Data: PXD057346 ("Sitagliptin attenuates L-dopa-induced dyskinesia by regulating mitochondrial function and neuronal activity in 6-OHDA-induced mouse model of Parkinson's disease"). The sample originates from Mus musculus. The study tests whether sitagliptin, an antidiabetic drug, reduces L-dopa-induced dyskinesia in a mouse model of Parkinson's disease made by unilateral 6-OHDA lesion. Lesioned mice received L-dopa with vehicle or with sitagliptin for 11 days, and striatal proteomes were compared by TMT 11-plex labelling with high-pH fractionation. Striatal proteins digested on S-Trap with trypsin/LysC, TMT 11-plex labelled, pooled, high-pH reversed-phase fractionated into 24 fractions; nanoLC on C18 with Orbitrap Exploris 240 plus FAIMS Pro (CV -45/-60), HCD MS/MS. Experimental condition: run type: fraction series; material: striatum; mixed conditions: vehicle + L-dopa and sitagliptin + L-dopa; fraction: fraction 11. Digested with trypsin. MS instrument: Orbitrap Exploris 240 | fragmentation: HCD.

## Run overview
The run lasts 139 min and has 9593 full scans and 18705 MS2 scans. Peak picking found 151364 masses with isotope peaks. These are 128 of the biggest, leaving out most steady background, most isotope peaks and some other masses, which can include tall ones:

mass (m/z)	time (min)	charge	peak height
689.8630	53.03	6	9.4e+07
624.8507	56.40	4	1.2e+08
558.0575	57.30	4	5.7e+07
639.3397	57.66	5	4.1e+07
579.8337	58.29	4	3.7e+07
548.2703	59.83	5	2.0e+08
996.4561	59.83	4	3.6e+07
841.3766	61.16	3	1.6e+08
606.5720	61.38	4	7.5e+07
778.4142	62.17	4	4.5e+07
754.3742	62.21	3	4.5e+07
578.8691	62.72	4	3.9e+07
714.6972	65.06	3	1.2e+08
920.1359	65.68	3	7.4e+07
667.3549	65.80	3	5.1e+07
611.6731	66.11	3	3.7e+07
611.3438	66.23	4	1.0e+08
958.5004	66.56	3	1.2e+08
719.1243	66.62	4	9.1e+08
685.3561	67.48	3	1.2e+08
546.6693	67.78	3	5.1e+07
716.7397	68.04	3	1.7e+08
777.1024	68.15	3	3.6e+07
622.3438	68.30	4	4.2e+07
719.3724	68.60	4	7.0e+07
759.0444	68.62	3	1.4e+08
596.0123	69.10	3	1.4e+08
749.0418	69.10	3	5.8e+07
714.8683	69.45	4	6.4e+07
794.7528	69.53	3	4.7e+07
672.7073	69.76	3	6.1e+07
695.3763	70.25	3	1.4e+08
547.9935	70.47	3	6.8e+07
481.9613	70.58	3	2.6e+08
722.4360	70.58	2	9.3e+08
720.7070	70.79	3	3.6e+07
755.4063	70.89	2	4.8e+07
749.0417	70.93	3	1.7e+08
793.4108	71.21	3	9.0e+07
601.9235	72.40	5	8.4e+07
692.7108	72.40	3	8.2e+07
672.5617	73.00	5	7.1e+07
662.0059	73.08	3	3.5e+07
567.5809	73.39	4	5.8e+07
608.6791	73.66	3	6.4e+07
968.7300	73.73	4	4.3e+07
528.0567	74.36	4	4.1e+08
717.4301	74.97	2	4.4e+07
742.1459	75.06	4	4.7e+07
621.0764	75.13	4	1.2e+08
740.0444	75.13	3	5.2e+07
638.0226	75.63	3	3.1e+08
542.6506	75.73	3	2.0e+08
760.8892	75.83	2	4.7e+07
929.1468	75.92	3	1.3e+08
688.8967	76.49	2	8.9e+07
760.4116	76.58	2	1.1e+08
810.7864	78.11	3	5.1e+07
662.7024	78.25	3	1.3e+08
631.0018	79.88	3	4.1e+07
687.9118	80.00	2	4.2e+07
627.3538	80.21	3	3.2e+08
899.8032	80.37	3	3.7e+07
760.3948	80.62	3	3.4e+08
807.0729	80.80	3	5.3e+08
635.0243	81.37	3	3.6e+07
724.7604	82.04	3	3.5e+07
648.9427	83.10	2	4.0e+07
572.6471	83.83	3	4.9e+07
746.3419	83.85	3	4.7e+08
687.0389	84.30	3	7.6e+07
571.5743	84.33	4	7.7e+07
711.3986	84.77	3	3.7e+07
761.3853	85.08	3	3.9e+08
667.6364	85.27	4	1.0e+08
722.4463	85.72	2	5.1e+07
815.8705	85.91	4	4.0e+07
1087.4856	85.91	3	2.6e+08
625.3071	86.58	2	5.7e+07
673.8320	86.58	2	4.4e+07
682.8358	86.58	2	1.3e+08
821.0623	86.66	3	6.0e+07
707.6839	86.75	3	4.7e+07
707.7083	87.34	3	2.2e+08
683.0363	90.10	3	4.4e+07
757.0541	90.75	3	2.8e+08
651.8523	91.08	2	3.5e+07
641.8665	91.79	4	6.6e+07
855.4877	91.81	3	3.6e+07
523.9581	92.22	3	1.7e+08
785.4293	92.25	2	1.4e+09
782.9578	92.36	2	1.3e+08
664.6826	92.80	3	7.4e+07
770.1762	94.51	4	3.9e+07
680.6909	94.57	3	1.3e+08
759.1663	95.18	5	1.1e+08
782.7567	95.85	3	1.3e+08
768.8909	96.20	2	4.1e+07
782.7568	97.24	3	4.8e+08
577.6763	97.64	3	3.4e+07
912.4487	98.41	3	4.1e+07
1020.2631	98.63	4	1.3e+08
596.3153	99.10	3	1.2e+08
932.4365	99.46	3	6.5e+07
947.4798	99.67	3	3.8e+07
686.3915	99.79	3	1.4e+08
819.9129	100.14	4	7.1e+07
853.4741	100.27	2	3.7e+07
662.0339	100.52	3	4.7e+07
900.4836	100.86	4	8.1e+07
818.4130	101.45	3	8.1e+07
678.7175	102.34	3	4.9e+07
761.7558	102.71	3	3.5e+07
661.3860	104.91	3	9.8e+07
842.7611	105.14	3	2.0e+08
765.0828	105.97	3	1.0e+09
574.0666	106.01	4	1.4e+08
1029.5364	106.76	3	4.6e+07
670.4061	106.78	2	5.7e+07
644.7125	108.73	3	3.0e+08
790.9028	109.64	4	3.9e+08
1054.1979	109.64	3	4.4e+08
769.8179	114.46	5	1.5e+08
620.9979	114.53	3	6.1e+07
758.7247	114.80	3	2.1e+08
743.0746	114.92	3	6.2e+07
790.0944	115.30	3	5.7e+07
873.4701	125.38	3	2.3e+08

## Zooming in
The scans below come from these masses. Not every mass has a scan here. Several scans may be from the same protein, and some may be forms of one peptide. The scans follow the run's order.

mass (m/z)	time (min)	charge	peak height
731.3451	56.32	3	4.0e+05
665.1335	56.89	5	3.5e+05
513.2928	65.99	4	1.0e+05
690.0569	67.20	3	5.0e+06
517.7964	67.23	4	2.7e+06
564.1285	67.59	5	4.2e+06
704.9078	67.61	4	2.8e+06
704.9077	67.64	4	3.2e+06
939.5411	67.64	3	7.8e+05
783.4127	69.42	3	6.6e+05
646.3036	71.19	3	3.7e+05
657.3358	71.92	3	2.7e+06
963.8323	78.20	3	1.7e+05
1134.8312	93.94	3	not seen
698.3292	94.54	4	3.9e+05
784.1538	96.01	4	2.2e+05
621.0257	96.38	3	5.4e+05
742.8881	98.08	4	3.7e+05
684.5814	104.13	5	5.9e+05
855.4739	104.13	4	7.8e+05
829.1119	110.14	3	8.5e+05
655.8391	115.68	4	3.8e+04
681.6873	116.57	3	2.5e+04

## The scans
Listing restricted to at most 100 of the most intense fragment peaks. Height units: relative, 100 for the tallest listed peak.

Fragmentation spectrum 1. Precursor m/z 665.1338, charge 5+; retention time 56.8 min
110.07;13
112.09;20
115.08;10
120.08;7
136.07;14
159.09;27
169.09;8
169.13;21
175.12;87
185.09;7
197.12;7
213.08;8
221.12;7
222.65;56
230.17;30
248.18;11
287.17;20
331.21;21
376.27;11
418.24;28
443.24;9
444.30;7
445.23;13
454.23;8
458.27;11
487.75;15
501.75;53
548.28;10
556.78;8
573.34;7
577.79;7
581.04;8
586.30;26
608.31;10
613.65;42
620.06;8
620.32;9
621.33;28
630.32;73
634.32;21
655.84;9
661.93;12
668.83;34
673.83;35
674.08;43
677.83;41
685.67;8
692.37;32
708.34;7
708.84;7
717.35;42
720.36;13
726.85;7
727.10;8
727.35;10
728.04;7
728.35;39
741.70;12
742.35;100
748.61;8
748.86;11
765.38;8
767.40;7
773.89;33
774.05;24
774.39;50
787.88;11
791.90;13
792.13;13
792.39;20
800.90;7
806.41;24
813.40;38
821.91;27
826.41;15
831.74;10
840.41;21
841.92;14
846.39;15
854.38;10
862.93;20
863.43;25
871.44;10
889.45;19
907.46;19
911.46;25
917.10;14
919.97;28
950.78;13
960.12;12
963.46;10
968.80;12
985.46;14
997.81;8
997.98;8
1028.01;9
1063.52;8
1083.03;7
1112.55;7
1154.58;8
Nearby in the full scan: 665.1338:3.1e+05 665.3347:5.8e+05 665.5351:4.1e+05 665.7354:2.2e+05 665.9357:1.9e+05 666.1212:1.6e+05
Annotated peaks:
y1: 175.12
y3: 444.30
y3++: 222.65
y4: 573.34
y4++: 287.17
y9++: 586.30
y10+++: 443.24
y12++: 821.91
y12+++: 548.28
y13++: 871.44
y14++: 919.97
y14+++: 613.65
y16++: 1028.01
y16+++: 685.67
y17++: 1063.52
y18+++: 741.70
y19+++: 774.05
y24+++: 968.80
b1: 331.21
b2: 418.24
b4: 630.32
b5: 717.35
b6: 846.39
b7++: 501.75
b10++: 634.32
b11++: 677.83
b12++: 742.35
b14++: 840.41
b16++: 997.98
b22+++: 917.10
b23+++: 960.12
b24+++: 997.81
y9-NH3: 1154.58
y9-NH3++: 577.79
y10-NH3++: 655.84
y11-NH3++: 720.36
y12-NH3++: 813.40
y13-NH3++: 862.93
y14-NH3++: 911.46
b7-NH3: 985.46
b11-H2O++: 668.83
internal PA: 169.09
internal PV-CO: 169.13
internal SP: 185.09
internal PV: 197.12
internal PD: 213.08
imm(R-NH3): 112.09
imm(W): 159.09
intact tag: 230.17
y19+++ 13C: 774.39
Top hit: (+229.16)-TSPDSERPPASEPVWERPWSVEEIRR (99%)
From: WASH complex subunit 2 (Washc2, Q6PGL7)

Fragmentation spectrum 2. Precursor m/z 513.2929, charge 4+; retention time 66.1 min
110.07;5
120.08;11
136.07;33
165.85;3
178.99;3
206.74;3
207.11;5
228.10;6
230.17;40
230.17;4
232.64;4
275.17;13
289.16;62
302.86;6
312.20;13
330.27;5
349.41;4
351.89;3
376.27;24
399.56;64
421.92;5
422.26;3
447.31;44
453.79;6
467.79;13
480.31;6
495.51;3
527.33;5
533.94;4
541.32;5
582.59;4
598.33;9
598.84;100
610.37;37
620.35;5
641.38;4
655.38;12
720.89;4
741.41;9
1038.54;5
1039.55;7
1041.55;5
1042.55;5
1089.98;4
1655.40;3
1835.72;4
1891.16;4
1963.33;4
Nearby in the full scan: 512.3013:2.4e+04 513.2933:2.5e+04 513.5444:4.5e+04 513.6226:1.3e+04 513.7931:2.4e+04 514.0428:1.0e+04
Annotated peaks:
y1: 376.27
y2: 447.31
y3: 610.37
y4: 741.41
b3++: 289.16
b4++: 467.79
b4+++: 312.20
b5++: 541.32
b6++: 598.84
b6+++: 399.56
b7++: 655.38
b8++: 720.89
internal K(+229.16)FD: 620.35
imm(H): 110.07
imm(F): 120.08
imm(Y): 136.07
intact tag: 230.17
Top hit: (+229.16)-LD(-18.01)HK(+229.16)FDLMYAK(+229.16) (85%)
From: Tubulin alpha-1B chain (Tuba1b, P05213) (or a close relative)

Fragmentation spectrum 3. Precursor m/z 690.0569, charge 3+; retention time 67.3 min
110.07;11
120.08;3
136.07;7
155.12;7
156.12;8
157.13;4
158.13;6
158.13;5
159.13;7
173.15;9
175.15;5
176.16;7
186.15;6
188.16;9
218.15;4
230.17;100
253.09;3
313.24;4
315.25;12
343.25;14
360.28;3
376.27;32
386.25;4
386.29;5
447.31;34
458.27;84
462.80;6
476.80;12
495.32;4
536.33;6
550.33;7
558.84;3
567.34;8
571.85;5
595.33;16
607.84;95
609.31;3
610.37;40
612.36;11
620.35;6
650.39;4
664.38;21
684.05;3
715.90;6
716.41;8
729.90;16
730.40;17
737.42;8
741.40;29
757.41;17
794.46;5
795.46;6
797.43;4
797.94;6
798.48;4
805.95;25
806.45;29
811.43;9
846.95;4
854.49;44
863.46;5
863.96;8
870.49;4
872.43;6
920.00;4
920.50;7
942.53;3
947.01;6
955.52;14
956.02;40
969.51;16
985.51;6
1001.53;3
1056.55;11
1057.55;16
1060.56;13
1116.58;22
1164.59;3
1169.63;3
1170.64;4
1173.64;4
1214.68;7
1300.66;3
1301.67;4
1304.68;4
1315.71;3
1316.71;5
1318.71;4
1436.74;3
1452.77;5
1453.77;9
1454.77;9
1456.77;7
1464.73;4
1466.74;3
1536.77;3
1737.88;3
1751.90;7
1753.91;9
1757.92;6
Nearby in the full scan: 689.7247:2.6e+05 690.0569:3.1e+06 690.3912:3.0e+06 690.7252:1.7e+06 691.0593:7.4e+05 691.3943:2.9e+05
Relative to scan 2, this peptide measures about 18.01 Da heavier. Recurring here: that scan's y1, y2, y3 and y4. Moved by the same mass, divided by the ion's charge: that scan's b4++ to 476.80, b5++ to 550.33, b6++ to 607.84, b7++ to 664.38, b8++ to 729.90.
Annotated peaks:
y1: 376.27
y2: 447.31
y3: 610.37
y4: 741.40
y5: 854.49
y6: 969.51
y7: 1116.58
y8++: 737.42
y9++: 805.95
y10++: 863.46
b1: 343.25
b2: 458.27
b3: 595.33
b4++: 476.80
b5++: 550.33
b6: 1214.68
b6++: 607.84
b7++: 664.38
b8++: 729.90
b9++: 811.43
b10++: 846.95
y9-NH3++: 797.43
a1: 315.25
a3: 567.34
prec-H2O+++: 684.05
internal DH: 253.09
internal HK(+229.16): 495.32
internal K(+229.16)FD: 620.35
internal DHK(+229.16)F: 757.41
imm(H): 110.07
imm(F): 120.08
imm(Y): 136.07
intact tag: 230.17
b8++ 13C: 730.40
y9-NH3++ 13C: 797.94
y9++ 13C: 806.45
y10++ 13C: 863.96
Top hit: (+229.16)-LDHK(+229.16)FDLMYAK(+229.16) (99%)
From: Tubulin alpha-1B chain (Tuba1b, P05213) (or a close relative)

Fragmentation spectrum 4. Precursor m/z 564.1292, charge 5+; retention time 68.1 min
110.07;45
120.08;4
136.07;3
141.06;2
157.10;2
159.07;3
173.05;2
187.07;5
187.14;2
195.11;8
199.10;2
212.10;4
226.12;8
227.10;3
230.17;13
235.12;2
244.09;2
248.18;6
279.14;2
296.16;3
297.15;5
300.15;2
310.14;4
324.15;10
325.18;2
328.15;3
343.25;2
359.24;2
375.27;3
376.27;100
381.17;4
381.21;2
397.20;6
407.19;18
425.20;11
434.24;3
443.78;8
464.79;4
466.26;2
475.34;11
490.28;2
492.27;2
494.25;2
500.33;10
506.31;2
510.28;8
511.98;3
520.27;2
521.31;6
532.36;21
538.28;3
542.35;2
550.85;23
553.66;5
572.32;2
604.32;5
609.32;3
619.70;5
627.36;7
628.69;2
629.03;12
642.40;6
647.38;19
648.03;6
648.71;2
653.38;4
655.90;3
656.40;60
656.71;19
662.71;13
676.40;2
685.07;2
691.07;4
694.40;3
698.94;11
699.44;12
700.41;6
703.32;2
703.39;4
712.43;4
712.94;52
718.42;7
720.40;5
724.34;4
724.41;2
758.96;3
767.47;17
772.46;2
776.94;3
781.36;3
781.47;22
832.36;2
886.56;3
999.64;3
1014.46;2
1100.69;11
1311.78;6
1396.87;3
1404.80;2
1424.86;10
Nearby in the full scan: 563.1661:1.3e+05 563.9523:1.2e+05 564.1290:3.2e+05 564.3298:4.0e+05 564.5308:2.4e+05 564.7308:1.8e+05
Annotated peaks:
y1: 376.27
y2: 475.34
y3: 532.36
y4: 647.38
y5: 718.42
b1: 343.25
b4: 886.56
b4++: 443.78
b5: 999.64
b5++: 500.33
b6: 1100.69
b6++: 550.85
b8: 1311.78
b8++: 656.40
b9: 1424.86
b9++: 712.94
b10++: 781.47
b10+++: 521.31
b11+++: 553.66
b13+++: 629.03
b14+++: 662.71
b15+++: 700.41
y1-NH3: 359.24
b10-H2O++: 772.46
a9: 1396.87
internal GV: 157.10
internal GE-CO: 159.07
internal DG: 173.05
internal GE: 187.07
internal PP: 195.11
internal TP: 199.10
internal PN: 212.10
internal PE: 227.10
internal HP: 235.12
internal ADG: 244.09
internal GEL: 300.15
internal PET-H2O: 310.14
internal PPE: 324.15
internal PNL: 325.18
internal PET: 328.15
internal PPET: 425.20
internal PPETI: 538.28
internal PPETIA: 609.32
imm(H): 110.07
intact tag: 230.17
Top hit: (+229.16)-LK(+229.16)GELTPNLHPPETIADGVK(+229.16) (99%)
From: Serine racemase (Srr, Q9QZX7)

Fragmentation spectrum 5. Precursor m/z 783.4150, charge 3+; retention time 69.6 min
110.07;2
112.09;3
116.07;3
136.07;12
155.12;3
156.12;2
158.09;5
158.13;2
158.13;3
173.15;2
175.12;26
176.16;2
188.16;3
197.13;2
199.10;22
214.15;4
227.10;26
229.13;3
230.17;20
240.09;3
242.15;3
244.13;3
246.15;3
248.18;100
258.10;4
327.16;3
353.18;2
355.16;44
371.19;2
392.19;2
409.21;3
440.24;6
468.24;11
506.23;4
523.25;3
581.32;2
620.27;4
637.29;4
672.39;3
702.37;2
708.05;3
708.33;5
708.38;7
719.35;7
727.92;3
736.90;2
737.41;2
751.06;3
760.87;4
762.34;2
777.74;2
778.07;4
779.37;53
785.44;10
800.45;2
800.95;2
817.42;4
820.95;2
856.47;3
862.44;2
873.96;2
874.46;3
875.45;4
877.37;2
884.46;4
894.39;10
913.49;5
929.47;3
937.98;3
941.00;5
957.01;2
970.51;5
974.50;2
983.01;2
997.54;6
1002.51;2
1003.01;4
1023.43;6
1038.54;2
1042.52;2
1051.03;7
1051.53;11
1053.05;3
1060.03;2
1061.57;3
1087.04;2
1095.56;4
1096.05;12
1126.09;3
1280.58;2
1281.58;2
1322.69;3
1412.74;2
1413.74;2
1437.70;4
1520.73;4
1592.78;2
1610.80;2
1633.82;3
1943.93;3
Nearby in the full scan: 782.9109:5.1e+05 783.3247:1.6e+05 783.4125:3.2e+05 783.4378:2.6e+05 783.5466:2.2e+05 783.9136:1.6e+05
Annotated peaks:
y1: 175.12
y2: 246.15
y3: 409.21
y4: 523.25
y5: 637.29
y6: 708.33
y7: 779.37
y8: 894.39
y9: 1023.43
y11: 1437.70
y11++: 719.35
b9++: 727.92
b10++: 785.44
b11++: 820.95
b12++: 856.47
b13++: 913.49
b14++: 970.51
y1-NH3: 158.09
y2-NH3: 229.13
y3-NH3: 392.19
y4-NH3: 506.23
y5-NH3: 620.27
y7-NH3: 762.34
y8-NH3: 877.37
y12-H2O: 1520.73
y12-H2O++: 760.87
y13-H2O: 1633.82
y13-H2O++: 817.42
y14-H2O++: 873.96
y15-H2O++: 937.98
y16-H2O++: 1002.51
prec-NH3+++: 777.74
internal DAA: 258.10
internal EQL-H2O: 353.18
internal EQL: 371.19
imm(R-NH3): 112.09
imm(Y): 136.07
intact tag: 230.17
prec-NH3+++ 13C: 778.07
y14-H2O++ 13C: 874.46
y16-H2O++ 13C: 1003.01
Top hit: (+229.16)-PEQLITGK(+229.16)EDAANNYAR (99%)
From: Tubulin alpha-1B chain (Tuba1b, P05213) (or a close relative)

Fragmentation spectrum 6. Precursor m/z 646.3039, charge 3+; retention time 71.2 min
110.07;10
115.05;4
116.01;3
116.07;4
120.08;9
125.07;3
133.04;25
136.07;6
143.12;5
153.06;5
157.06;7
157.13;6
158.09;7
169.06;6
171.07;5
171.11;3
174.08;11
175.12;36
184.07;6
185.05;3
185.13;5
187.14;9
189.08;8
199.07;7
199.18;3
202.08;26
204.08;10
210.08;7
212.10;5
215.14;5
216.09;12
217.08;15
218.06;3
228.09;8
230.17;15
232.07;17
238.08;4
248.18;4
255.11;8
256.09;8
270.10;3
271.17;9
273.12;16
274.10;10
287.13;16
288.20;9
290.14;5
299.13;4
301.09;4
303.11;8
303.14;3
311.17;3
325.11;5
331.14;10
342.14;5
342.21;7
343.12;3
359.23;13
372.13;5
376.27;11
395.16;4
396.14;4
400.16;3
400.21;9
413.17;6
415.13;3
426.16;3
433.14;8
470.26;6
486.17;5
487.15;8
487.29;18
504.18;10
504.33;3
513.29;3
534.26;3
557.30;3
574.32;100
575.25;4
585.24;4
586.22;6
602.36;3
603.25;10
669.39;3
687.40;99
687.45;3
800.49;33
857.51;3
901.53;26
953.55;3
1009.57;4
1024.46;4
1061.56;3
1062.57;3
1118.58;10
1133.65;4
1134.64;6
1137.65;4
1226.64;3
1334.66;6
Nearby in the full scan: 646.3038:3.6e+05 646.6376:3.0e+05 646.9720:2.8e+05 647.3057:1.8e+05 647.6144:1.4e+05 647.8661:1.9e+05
Annotated peaks:
y1: 175.12
y2: 288.20
y3: 359.23
y4: 487.29
y5: 574.32
y6: 687.40
y7: 800.49
y8: 901.53
y9: 1061.56
y10: 1118.58
y12: 1334.66
b2: 202.08
b3: 273.12
b4: 433.14
b5: 504.18
b6: 603.25
y1-NH3: 158.09
y2-NH3: 271.17
y3-NH3: 342.21
y4-NH3: 470.26
y5-NH3: 557.30
y6-H2O: 669.39
b2-H2O: 184.07
b2-NH3: 185.05
b3-H2O: 255.11
b3-NH3: 256.09
b4-H2O: 415.13
b5-H2O: 486.17
b5-NH3: 487.15
b6-H2O: 585.24
b6-NH3: 586.22
a2: 174.08
a6: 575.25
internal AV-CO: 143.12
internal AL-CO: 157.13
internal AV: 171.11
internal AL: 185.13
internal TL-CO: 187.14
internal SE-CO: 189.08
internal SE-H2O: 199.07
internal AC(+57.02)-CO: 204.08
internal TL: 215.14
internal SQ: 216.09
internal SE: 217.08
internal GC(+57.02): 218.06
internal AC(+57.02): 232.07
internal SEG: 274.10
internal SQA: 287.13
internal AC(+57.02)A: 303.11
internal C(+57.02)AV: 331.14
internal LSQA: 400.21
imm(C(cam)): 133.04
y9 13C: 1062.57
Top hit: NSAC(+57.02)AVSEGC(+57.02)TLLSQALR (99%)
From: Talin rod domain-containing protein 1 (Tlnrd1, Q9ERE8)

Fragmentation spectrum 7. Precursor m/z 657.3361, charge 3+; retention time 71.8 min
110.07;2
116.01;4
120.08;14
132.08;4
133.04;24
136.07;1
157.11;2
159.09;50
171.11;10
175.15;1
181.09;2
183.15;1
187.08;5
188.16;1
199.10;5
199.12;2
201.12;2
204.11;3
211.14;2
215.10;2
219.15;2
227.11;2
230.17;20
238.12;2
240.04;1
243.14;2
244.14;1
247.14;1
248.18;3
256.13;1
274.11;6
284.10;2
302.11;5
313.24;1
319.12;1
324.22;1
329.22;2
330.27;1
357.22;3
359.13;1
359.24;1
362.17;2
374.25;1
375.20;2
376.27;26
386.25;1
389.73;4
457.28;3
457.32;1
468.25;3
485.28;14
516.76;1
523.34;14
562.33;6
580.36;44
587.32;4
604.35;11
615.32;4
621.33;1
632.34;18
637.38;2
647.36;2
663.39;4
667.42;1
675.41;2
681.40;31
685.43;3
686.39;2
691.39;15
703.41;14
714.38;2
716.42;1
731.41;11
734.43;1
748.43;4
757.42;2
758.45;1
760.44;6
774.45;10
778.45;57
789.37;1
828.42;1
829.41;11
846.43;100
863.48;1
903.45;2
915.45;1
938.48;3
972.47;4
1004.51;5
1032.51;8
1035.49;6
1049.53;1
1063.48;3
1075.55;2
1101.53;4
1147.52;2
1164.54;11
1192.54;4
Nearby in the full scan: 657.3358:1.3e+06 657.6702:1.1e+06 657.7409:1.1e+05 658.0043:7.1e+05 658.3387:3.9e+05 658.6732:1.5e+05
Annotated peaks:
y1: 376.27
y2: 523.34
y3: 580.36
y4: 681.40
y5: 778.45
y5++: 389.73
y6: 938.48
b2: 244.14
b3: 357.22
b4: 485.28
b4++: 243.14
b5: 632.34
b6: 731.41
b7: 846.43
b8: 1032.51
b8++: 516.76
b9: 1192.54
y1-NH3: 359.24
y4-H2O: 663.39
y5-H2O: 760.44
b2-NH3: 227.11
b4-NH3: 468.25
b5-NH3: 615.32
b6-NH3: 714.38
b7-H2O: 828.42
b7-NH3: 829.41
a3: 329.22
a4: 457.28
a5: 604.35
a6: 703.41
a8: 1004.51
a9: 1164.54
internal PT-CO: 171.11
internal PT-H2O: 181.09
internal PT: 199.10
internal SI: 201.12
internal VD: 215.10
internal FV-CO: 219.15
internal PTG-H2O: 238.12
internal FV: 247.14
internal PTG: 256.13
internal DW-CO: 274.11
internal DW: 302.11
internal C(+57.02)PT: 359.13
internal FVD: 362.17
internal QFV: 375.20
imm(F): 120.08
imm(C(cam)): 133.04
imm(W): 159.09
intact tag: 230.17
Top hit: RSIQFVDWC(+57.02)PTGFK(+229.16) (99%)
From: Tubulin alpha-1B chain (Tuba1b, P05213) (or a close relative)

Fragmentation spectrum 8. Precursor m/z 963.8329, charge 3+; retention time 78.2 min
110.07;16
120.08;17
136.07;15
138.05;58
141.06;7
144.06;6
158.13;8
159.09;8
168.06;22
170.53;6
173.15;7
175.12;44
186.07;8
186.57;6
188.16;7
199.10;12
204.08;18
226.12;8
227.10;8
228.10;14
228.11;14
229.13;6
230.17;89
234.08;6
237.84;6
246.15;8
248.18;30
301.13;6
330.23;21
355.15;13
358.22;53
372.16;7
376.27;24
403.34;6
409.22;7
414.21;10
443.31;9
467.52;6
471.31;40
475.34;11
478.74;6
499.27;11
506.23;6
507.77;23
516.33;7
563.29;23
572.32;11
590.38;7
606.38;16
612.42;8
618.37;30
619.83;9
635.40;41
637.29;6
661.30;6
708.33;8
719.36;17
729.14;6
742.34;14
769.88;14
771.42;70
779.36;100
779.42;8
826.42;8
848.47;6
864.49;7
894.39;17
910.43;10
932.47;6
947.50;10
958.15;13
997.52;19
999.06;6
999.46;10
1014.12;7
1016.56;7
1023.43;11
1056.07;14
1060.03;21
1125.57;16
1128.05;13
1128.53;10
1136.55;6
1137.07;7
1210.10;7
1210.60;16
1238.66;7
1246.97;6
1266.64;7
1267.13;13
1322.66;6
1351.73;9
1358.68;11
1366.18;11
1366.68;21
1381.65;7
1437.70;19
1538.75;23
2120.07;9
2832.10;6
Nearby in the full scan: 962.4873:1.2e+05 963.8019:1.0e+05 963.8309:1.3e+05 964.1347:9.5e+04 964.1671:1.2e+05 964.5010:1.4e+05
Against scan 5, the neutral mass is about 541.25 Da heavier. The peaks in common include that scan's y3, y5, y6, y7, y8, y9, y11 and y11++. Moved by the same mass, divided by the ion's charge: that scan's b10++ to 1056.07 (b14++ here).
Annotated peaks:
y1: 175.12
y2: 246.15
y3: 409.22
y5: 637.29
y6: 708.33
y7: 779.36
y8: 894.39
y9: 1023.43
y11: 1437.70
y11++: 719.36
y12: 1538.75
y12++: 769.88
y13++: 826.42
y17++: 1060.03
y18++: 1136.55
y19++: 1210.10
y20++: 1266.64
b1: 358.22
b2: 471.31
b3: 618.37
b4: 771.42
b6: 997.52
b6++: 499.27
b7: 1125.57
b7++: 563.29
b8: 1238.66
b8++: 619.83
b9: 1351.73
b14++: 1056.07
y2-NH3: 229.13
y4-NH3: 506.23
y18-NH3++: 1128.05
a1: 330.23
a2: 443.31
a3: 590.38
prec-NH3+++: 958.15
internal PE-CO: 199.10
internal PE: 227.10
internal FH(+15.99): 301.13
internal PEQ: 355.15
internal LFH(+15.99): 414.21
internal TGK(+229.16): 516.33
imm(H): 110.07
imm(F): 120.08
imm(Y): 136.07
intact tag: 230.17
y19++ 13C: 1210.60
y20++ 13C: 1267.13
Top hit: (+229.16)-QLFH(+15.99)PEQLITGK(+229.16)EDAANNYAR (90%)
From: Tubulin alpha-1B chain (Tuba1b, P05213) (or a close relative)

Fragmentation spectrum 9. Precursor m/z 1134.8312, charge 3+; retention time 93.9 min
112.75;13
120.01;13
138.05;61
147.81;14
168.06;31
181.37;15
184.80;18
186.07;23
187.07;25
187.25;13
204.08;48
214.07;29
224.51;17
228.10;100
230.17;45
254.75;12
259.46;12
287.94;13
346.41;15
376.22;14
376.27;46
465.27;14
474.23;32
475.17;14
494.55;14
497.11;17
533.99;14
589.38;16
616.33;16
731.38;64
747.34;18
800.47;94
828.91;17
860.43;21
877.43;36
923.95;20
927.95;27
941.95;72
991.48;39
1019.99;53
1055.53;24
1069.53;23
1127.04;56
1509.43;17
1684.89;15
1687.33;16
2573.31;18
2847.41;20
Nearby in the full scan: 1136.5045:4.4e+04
Annotated peaks:
b2: 474.23
b5: 747.34
b6: 860.43
b9++: 731.38
b11++: 877.43
b12++: 941.95
b13++: 991.48
b14++: 1019.99
b15++: 1069.53
b16++: 1127.04
y2-H2O: 187.07
intact tag: 230.17
Top hit: (+229.16)-EDMAALEK(+229.16)DYEEVGVDSVEGEGEEEGE (90%)
From: Tubulin alpha-1B chain (Tuba1b, P05213) (or a close relative)

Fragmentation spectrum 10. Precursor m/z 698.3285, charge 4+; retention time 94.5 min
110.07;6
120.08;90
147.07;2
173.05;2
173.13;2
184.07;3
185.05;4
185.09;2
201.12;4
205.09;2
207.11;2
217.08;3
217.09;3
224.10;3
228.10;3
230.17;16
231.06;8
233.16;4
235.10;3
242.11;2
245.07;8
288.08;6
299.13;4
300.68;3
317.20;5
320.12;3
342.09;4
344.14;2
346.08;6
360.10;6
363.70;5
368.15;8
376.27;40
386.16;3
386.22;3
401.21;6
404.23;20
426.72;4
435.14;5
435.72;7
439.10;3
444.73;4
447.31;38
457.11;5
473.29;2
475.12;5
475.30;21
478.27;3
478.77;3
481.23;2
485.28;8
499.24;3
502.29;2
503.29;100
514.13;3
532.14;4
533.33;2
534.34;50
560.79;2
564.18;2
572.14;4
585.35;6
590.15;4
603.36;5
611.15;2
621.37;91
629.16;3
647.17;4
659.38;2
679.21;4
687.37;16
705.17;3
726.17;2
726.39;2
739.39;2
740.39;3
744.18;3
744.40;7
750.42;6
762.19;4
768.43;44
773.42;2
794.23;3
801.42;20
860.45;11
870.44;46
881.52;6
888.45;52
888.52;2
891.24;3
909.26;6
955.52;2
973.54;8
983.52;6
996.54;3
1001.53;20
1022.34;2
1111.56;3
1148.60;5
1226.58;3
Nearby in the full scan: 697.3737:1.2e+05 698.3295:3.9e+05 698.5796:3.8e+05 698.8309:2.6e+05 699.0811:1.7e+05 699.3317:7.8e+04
Annotated peaks:
y1: 376.27
y2: 447.31
y3: 534.34
y4: 621.37
y5: 768.43
y6: 881.52
y7: 996.54
y8: 1111.56
b1: 317.20
b2: 404.23
b3: 503.29
b5: 687.37
b6: 744.40
b7: 801.42
b8: 888.45
b9: 1001.53
b10: 1148.60
y4-H2O: 603.36
y5-H2O: 750.42
b2-H2O: 386.22
b3-H2O: 485.28
b6-H2O: 726.39
b8-H2O: 870.44
b9-H2O: 983.52
a3: 475.30
a5: 659.38
a7: 773.42
a8: 860.45
a9: 973.54
internal GD: 173.05
internal SL-CO: 173.13
internal PS: 185.09
internal SL: 201.12
internal FG: 205.09
internal FS-CO: 207.11
internal DE-CO: 217.08
internal FS-H2O: 217.09
internal PSG-H2O: 224.10
internal DD: 231.06
internal FS: 235.10
internal PSG: 242.11
internal DE: 245.07
internal GDD: 288.08
internal PSGG: 299.13
internal FGD: 320.12
internal DDE-H2O: 342.09
internal DDL: 344.14
internal DDD: 346.08
internal DDE: 360.10
internal PSGGS: 386.16
internal FGDD: 435.14
internal DDED: 475.12
internal PSGGSL: 499.24
imm(F): 120.08
intact tag: 230.17
Top hit: (+229.16)-SSVPSGGSLFGDDEDDDLFSSAK(+229.16) (99%)
From: WASH complex subunit 2 (Washc2, Q6PGL7)

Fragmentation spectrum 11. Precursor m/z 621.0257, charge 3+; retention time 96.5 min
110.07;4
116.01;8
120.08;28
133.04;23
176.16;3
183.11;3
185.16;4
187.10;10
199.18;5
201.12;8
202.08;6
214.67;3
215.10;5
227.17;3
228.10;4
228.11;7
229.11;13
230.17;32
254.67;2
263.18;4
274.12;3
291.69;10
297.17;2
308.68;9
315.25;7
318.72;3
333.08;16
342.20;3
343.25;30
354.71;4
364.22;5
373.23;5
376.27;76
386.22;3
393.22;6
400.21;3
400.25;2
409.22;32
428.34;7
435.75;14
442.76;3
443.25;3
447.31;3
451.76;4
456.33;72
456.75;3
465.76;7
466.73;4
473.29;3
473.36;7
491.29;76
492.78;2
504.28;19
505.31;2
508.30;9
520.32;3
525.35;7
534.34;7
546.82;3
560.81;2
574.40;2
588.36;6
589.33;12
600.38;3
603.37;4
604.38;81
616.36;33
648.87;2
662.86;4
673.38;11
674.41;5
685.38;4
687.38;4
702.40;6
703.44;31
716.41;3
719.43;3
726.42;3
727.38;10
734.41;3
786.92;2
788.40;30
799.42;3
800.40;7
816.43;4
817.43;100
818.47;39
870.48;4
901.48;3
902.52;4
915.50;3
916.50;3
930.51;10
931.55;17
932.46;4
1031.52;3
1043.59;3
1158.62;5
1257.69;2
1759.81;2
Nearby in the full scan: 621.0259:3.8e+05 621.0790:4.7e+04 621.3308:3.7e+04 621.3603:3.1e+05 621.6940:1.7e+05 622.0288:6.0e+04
Annotated peaks: no assignments
Top hit: not identified

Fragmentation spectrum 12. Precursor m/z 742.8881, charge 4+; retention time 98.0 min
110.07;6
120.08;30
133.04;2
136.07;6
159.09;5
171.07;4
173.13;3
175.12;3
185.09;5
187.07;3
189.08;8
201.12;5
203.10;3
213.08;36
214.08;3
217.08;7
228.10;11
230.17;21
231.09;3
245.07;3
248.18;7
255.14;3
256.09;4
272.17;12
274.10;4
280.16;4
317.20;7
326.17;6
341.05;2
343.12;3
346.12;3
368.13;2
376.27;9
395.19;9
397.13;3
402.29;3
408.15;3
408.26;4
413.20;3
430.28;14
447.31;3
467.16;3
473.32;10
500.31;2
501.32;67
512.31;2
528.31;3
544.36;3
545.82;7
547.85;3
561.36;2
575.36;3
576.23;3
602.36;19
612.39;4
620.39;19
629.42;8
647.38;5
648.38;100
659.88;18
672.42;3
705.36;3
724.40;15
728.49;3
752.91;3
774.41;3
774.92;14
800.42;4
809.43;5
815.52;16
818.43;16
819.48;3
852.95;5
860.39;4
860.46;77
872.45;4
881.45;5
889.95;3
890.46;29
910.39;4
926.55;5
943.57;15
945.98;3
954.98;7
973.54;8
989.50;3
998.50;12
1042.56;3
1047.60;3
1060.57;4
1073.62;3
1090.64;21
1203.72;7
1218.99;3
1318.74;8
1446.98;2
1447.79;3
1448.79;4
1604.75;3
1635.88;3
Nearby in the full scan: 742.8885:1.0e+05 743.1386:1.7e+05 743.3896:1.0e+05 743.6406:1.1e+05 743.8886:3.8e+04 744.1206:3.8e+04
Annotated peaks:
y1: 175.12
y2: 272.17
y3: 629.42
y4: 728.49
y5: 815.52
y5++: 408.26
y6: 943.57
y7: 1090.64
y7++: 545.82
y8: 1203.72
y8++: 602.36
y9: 1318.74
y9++: 659.88
y10: 1447.79
y10++: 724.40
y11++: 774.92
y12: 1635.88
y12++: 818.43
y14++: 890.46
y15++: 954.98
y16++: 998.50
b1: 317.20
b2: 430.28
b3: 501.32
b4: 648.38
b6: 860.46
b7: 973.54
b8: 1060.57
y2-NH3: 255.14
y3-NH3: 612.39
y6-NH3: 926.55
y7-NH3: 1073.62
y12-H2O++: 809.43
y13-H2O++: 852.95
y14-H2O++: 881.45
y15-H2O++: 945.98
y16-H2O++: 989.50
b8-H2O: 1042.56
a2: 402.29
a3: 473.32
a4: 620.39
internal ST-H2O: 171.07
internal LS-CO: 173.13
internal PD-CO: 185.09
internal EG: 187.07
internal ST: 189.08
internal LS: 201.12
internal TE-CO: 203.10
internal PD: 213.08
internal SE: 217.08
internal TE: 231.09
internal ED: 245.07
internal SEG-H2O: 256.09
internal SEG: 274.10
internal PDL: 326.17
internal TED: 346.12
internal PDLS: 413.20
internal SVK(+229.16): 544.36
internal QSVK(+229.16): 672.42
imm(F): 120.08
intact tag: 230.17
y10 13C: 1448.79
Top hit: (+229.16)-SLAFPDLSEGSSTEDLFQSVK(+229.16)PR (99%)
From: WASH complex subunit 2 (Washc2, Q6PGL7)

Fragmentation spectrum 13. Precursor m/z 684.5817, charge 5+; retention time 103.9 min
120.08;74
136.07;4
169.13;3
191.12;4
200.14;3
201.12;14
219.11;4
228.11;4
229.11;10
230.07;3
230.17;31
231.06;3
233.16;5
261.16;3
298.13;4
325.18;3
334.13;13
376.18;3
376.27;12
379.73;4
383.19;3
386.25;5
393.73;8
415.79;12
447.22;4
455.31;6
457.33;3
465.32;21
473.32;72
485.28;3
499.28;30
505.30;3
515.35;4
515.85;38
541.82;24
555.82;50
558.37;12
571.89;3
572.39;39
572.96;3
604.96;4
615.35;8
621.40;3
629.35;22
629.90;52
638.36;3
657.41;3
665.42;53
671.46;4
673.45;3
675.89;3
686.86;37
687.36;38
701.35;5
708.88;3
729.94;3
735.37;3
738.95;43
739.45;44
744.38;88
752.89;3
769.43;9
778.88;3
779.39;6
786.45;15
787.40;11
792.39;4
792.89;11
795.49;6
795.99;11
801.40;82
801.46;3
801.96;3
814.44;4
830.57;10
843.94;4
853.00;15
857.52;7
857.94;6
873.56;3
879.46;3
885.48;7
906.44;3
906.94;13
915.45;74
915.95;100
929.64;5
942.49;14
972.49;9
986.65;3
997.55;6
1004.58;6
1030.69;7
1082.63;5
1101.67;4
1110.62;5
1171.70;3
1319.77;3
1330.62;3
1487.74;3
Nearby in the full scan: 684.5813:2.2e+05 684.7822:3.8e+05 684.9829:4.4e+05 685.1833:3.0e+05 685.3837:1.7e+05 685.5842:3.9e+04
Annotated peaks:
y1: 376.27
y2: 473.32
y3: 830.57
y3++: 415.79
y4: 929.64
y4++: 465.32
y5: 1030.69
y5++: 515.85
y6++: 572.39
y7++: 629.90
y8++: 665.42
y9++: 738.95
y10++: 795.49
y11++: 853.00
b4: 657.41
b5: 786.45
b5++: 393.73
b7: 997.55
b7++: 499.28
b8: 1110.62
b8++: 555.82
b9++: 629.35
b10++: 686.86
b11: 1487.74
b11++: 744.38
b12++: 801.40
b13++: 857.94
b14++: 915.45
y2-H2O: 455.31
y9-H2O++: 729.94
b5-NH3: 769.43
b11-H2O++: 735.37
b12-H2O++: 792.39
b12-NH3++: 792.89
b14-H2O++: 906.44
b14-NH3++: 906.94
a8: 1082.63
internal FA-CO: 191.12
internal TV: 201.12
internal FA: 219.11
internal ID: 229.11
internal DN: 230.07
internal DD: 231.06
internal LF-CO: 233.16
internal LF: 261.16
internal PNL: 325.18
internal FAD: 334.13
internal LFD: 376.18
internal DIFA: 447.22
internal VK(+229.16): 457.33
internal TVK(+229.16): 558.37
internal LTVK(+229.16): 671.46
imm(F): 120.08
intact tag: 230.17
b10++ 13C: 687.36
y9++ 13C: 739.45
b14++ 13C: 915.95
Top hit: (+229.16)-GRTLEPNLFDDNIDIFADLTVK(+229.16)PK(+229.16) (99%)
From: WASH complex subunit 2 (Washc2, Q6PGL7)

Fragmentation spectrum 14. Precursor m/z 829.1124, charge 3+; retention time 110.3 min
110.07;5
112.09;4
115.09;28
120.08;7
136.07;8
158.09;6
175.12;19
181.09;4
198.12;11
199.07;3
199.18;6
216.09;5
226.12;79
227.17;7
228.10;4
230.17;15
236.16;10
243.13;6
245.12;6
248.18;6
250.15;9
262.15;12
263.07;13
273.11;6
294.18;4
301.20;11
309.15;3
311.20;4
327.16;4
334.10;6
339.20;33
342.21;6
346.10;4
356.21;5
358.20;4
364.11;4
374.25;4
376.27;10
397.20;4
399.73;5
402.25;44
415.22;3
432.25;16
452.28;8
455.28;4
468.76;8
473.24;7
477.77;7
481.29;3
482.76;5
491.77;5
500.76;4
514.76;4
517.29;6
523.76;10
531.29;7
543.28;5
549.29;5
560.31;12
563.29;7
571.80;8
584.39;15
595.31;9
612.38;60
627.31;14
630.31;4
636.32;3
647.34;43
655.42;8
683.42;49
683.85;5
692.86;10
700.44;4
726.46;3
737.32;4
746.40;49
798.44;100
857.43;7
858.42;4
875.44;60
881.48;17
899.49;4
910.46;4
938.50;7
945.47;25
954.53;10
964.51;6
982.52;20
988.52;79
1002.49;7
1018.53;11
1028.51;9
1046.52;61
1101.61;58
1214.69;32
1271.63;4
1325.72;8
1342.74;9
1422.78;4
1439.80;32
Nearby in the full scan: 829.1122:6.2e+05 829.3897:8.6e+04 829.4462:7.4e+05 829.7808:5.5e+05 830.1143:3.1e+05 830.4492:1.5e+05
Annotated peaks:
y1: 175.12
y2: 262.15
y4: 432.25
y5: 560.31
y6: 647.34
y7: 746.40
y8: 875.44
y9: 988.52
y10: 1101.61
y11: 1214.69
y12: 1342.74
y13: 1439.80
b1: 301.20
b2: 402.25
b4: 612.38
b5: 683.42
b6: 798.44
b7: 945.47
b8: 1046.52
b10: 1271.63
y1-NH3: 158.09
y2-NH3: 245.12
y3-NH3: 358.20
y4-NH3: 415.22
y5-NH3: 543.28
y6-NH3: 630.31
y8-H2O: 857.43
y8-NH3: 858.42
y12-NH3: 1325.72
b3-H2O: 481.29
b7-CH4SO: 881.48
b8-CH4SO: 982.52
b8-H2O: 1028.51
a2: 374.25
a4: 584.39
a5: 655.42
a8: 1018.53
internal PQ-CO: 198.12
internal LL-CO: 199.18
internal SQ: 216.09
internal PQ: 226.12
internal LL: 227.17
internal LE: 243.13
internal DM(+15.99): 263.07
internal SQG: 273.11
internal TPQ-H2O: 309.15
internal TPQ: 327.16
internal ADM(+15.99): 334.10
internal PQL: 339.20
internal DM(+15.99)T-H2O: 346.10
internal LLE: 356.21
internal DM(+15.99)T: 364.11
internal PLAD: 397.20
internal PQLL: 452.28
internal LLEV: 455.28
imm(R-NH3): 112.09
intact tag: 230.17
Top hit: (+229.16)-ATPLADM(+15.99)TPQLLLEVSQGLSR (99%)
From: Talin rod domain-containing protein 1 (Tlnrd1, Q9ERE8)

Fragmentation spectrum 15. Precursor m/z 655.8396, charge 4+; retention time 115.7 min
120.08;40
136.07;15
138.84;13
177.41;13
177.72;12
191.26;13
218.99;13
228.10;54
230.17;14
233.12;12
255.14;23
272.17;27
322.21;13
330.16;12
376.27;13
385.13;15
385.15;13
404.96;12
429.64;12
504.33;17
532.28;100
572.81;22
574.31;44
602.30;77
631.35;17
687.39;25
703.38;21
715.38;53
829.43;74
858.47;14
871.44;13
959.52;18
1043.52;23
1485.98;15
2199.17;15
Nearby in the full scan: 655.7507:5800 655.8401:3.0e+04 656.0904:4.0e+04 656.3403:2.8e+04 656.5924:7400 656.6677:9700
Annotated peaks:
y2: 272.17
y4: 532.28
y5: 631.35
y7: 858.47
y8: 959.52
b4: 602.30
b5: 715.38
b6: 829.43
b8: 1043.52
y2-NH3: 255.14
a4: 574.31
a5: 687.39
internal DLT: 330.16
imm(F): 120.08
imm(Y): 136.07
intact tag: 230.17
Top hit: (+229.16)-FD(-18.01)GALNVDLTEFQTNLVPYPR (35%)
From: Tubulin alpha-1B chain (Tuba1b, P05213) (or a close relative), if the peptide is right

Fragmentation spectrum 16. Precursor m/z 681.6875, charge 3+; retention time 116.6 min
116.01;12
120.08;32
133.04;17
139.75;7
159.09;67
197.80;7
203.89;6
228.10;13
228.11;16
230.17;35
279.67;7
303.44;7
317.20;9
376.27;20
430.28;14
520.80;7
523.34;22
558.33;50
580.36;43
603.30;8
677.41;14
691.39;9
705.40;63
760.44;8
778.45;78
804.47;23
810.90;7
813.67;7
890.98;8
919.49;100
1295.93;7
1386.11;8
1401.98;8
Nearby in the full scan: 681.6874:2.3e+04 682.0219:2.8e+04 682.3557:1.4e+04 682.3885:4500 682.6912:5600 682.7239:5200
Against scan 7, this peptide measures about 73.05 Da heavier. Recurring here: scan 7's y1, y2, y3 and y5. Moved by the same mass: that scan's b2 to 317.20 (b1 here), b3 to 430.28 (b2 here), b4 to 558.33 (b3 here), b5 to 705.40 (b4 here), b6 to 804.47 (b5 here).
Annotated peaks:
y1: 376.27
y2: 523.34
y3: 580.36
y5: 778.45
b1: 317.20
b2: 430.28
b3: 558.33
b4: 705.40
b5: 804.47
b6: 919.49
y5-H2O: 760.44
a4: 677.41
imm(F): 120.08
imm(C(cam)): 133.04
imm(W): 159.09
intact tag: 230.17
Top hit: (+229.16)-SIQFVDWC(+57.02)PTGFK(+229.16) (99%)
From: Tubulin alpha-1B chain (Tuba1b, P05213) (or a close relative)

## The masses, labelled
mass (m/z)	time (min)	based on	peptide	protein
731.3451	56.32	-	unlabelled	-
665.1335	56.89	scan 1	(+229.16)-TSPDSERPPASEPVWERPWSVEEIRR	Washc2
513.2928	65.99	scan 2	(+229.16)-LD(-18.01)HK(+229.16)FDLMYAK(+229.16)	Tuba1b (or a close relative)
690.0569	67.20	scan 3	(+229.16)-LDHK(+229.16)FDLMYAK(+229.16)	Tuba1b (or a close relative)
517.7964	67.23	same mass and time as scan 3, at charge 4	(+229.16)-LDHK(+229.16)FDLMYAK(+229.16)	Tuba1b (or a close relative)
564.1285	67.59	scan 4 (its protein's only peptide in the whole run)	(+229.16)-LK(+229.16)GELTPNLHPPETIADGVK(+229.16)	Srr (rests on one peptide)
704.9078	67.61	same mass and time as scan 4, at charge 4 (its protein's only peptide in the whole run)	(+229.16)-LK(+229.16)GELTPNLHPPETIADGVK(+229.16)	Srr (rests on one peptide)
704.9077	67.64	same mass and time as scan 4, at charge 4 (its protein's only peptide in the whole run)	(+229.16)-LK(+229.16)GELTPNLHPPETIADGVK(+229.16)	Srr (rests on one peptide)
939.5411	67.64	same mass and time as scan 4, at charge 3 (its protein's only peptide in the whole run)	(+229.16)-LK(+229.16)GELTPNLHPPETIADGVK(+229.16)	Srr (rests on one peptide)
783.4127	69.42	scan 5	(+229.16)-PEQLITGK(+229.16)EDAANNYAR	Tuba1b (or a close relative)
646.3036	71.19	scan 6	NSAC(+57.02)AVSEGC(+57.02)TLLSQALR	Tlnrd1
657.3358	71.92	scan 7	RSIQFVDWC(+57.02)PTGFK(+229.16)	Tuba1b (or a close relative)
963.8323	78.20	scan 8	(+229.16)-QLFH(+15.99)PEQLITGK(+229.16)EDAANNYAR	Tuba1b (or a close relative)
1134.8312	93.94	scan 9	(+229.16)-EDMAALEK(+229.16)DYEEVGVDSVEGEGEEEGE	Tuba1b (or a close relative)
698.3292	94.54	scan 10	(+229.16)-SSVPSGGSLFGDDEDDDLFSSAK(+229.16)	Washc2
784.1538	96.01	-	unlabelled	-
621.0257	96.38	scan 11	unlabelled	-
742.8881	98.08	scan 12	(+229.16)-SLAFPDLSEGSSTEDLFQSVK(+229.16)PR	Washc2
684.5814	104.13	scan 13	(+229.16)-GRTLEPNLFDDNIDIFADLTVK(+229.16)PK(+229.16)	Washc2
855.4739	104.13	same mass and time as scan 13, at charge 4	(+229.16)-GRTLEPNLFDDNIDIFADLTVK(+229.16)PK(+229.16)	Washc2
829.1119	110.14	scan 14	(+229.16)-ATPLADM(+15.99)TPQLLLEVSQGLSR	Tlnrd1
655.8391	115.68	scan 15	(+229.16)-FD(-18.01)GALNVDLTEFQTNLVPYPR (only a guess)	Tuba1b (or a close relative), if the peptide is right
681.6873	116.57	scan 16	(+229.16)-SIQFVDWC(+57.02)PTGFK(+229.16)	Tuba1b (or a close relative)

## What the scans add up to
- Scans 1, 10, 12 and 13: 4 peptides of WASH complex subunit 2 (Washc2, Q6PGL7). These scans cover residues 4-29, 866-888, 1162-1184 and 1248-1271 of its 1334 residues.
- Scans 2, 3, 5, 7, 8, 9 and 16: 6 peptides of Tubulin alpha-1B chain (Tuba1b, P05213). These scans cover residues 85-105, 339-352, 391-401 and 423-449 of its 451 residues. Each could also come from a close relative. Scan 15 may belong here too.
- Scans 6 and 14: 2 peptides of Talin rod domain-containing protein 1 (Tlnrd1, Q9ERE8). These scans cover residues 169-189 and 328-345 of its 362 residues.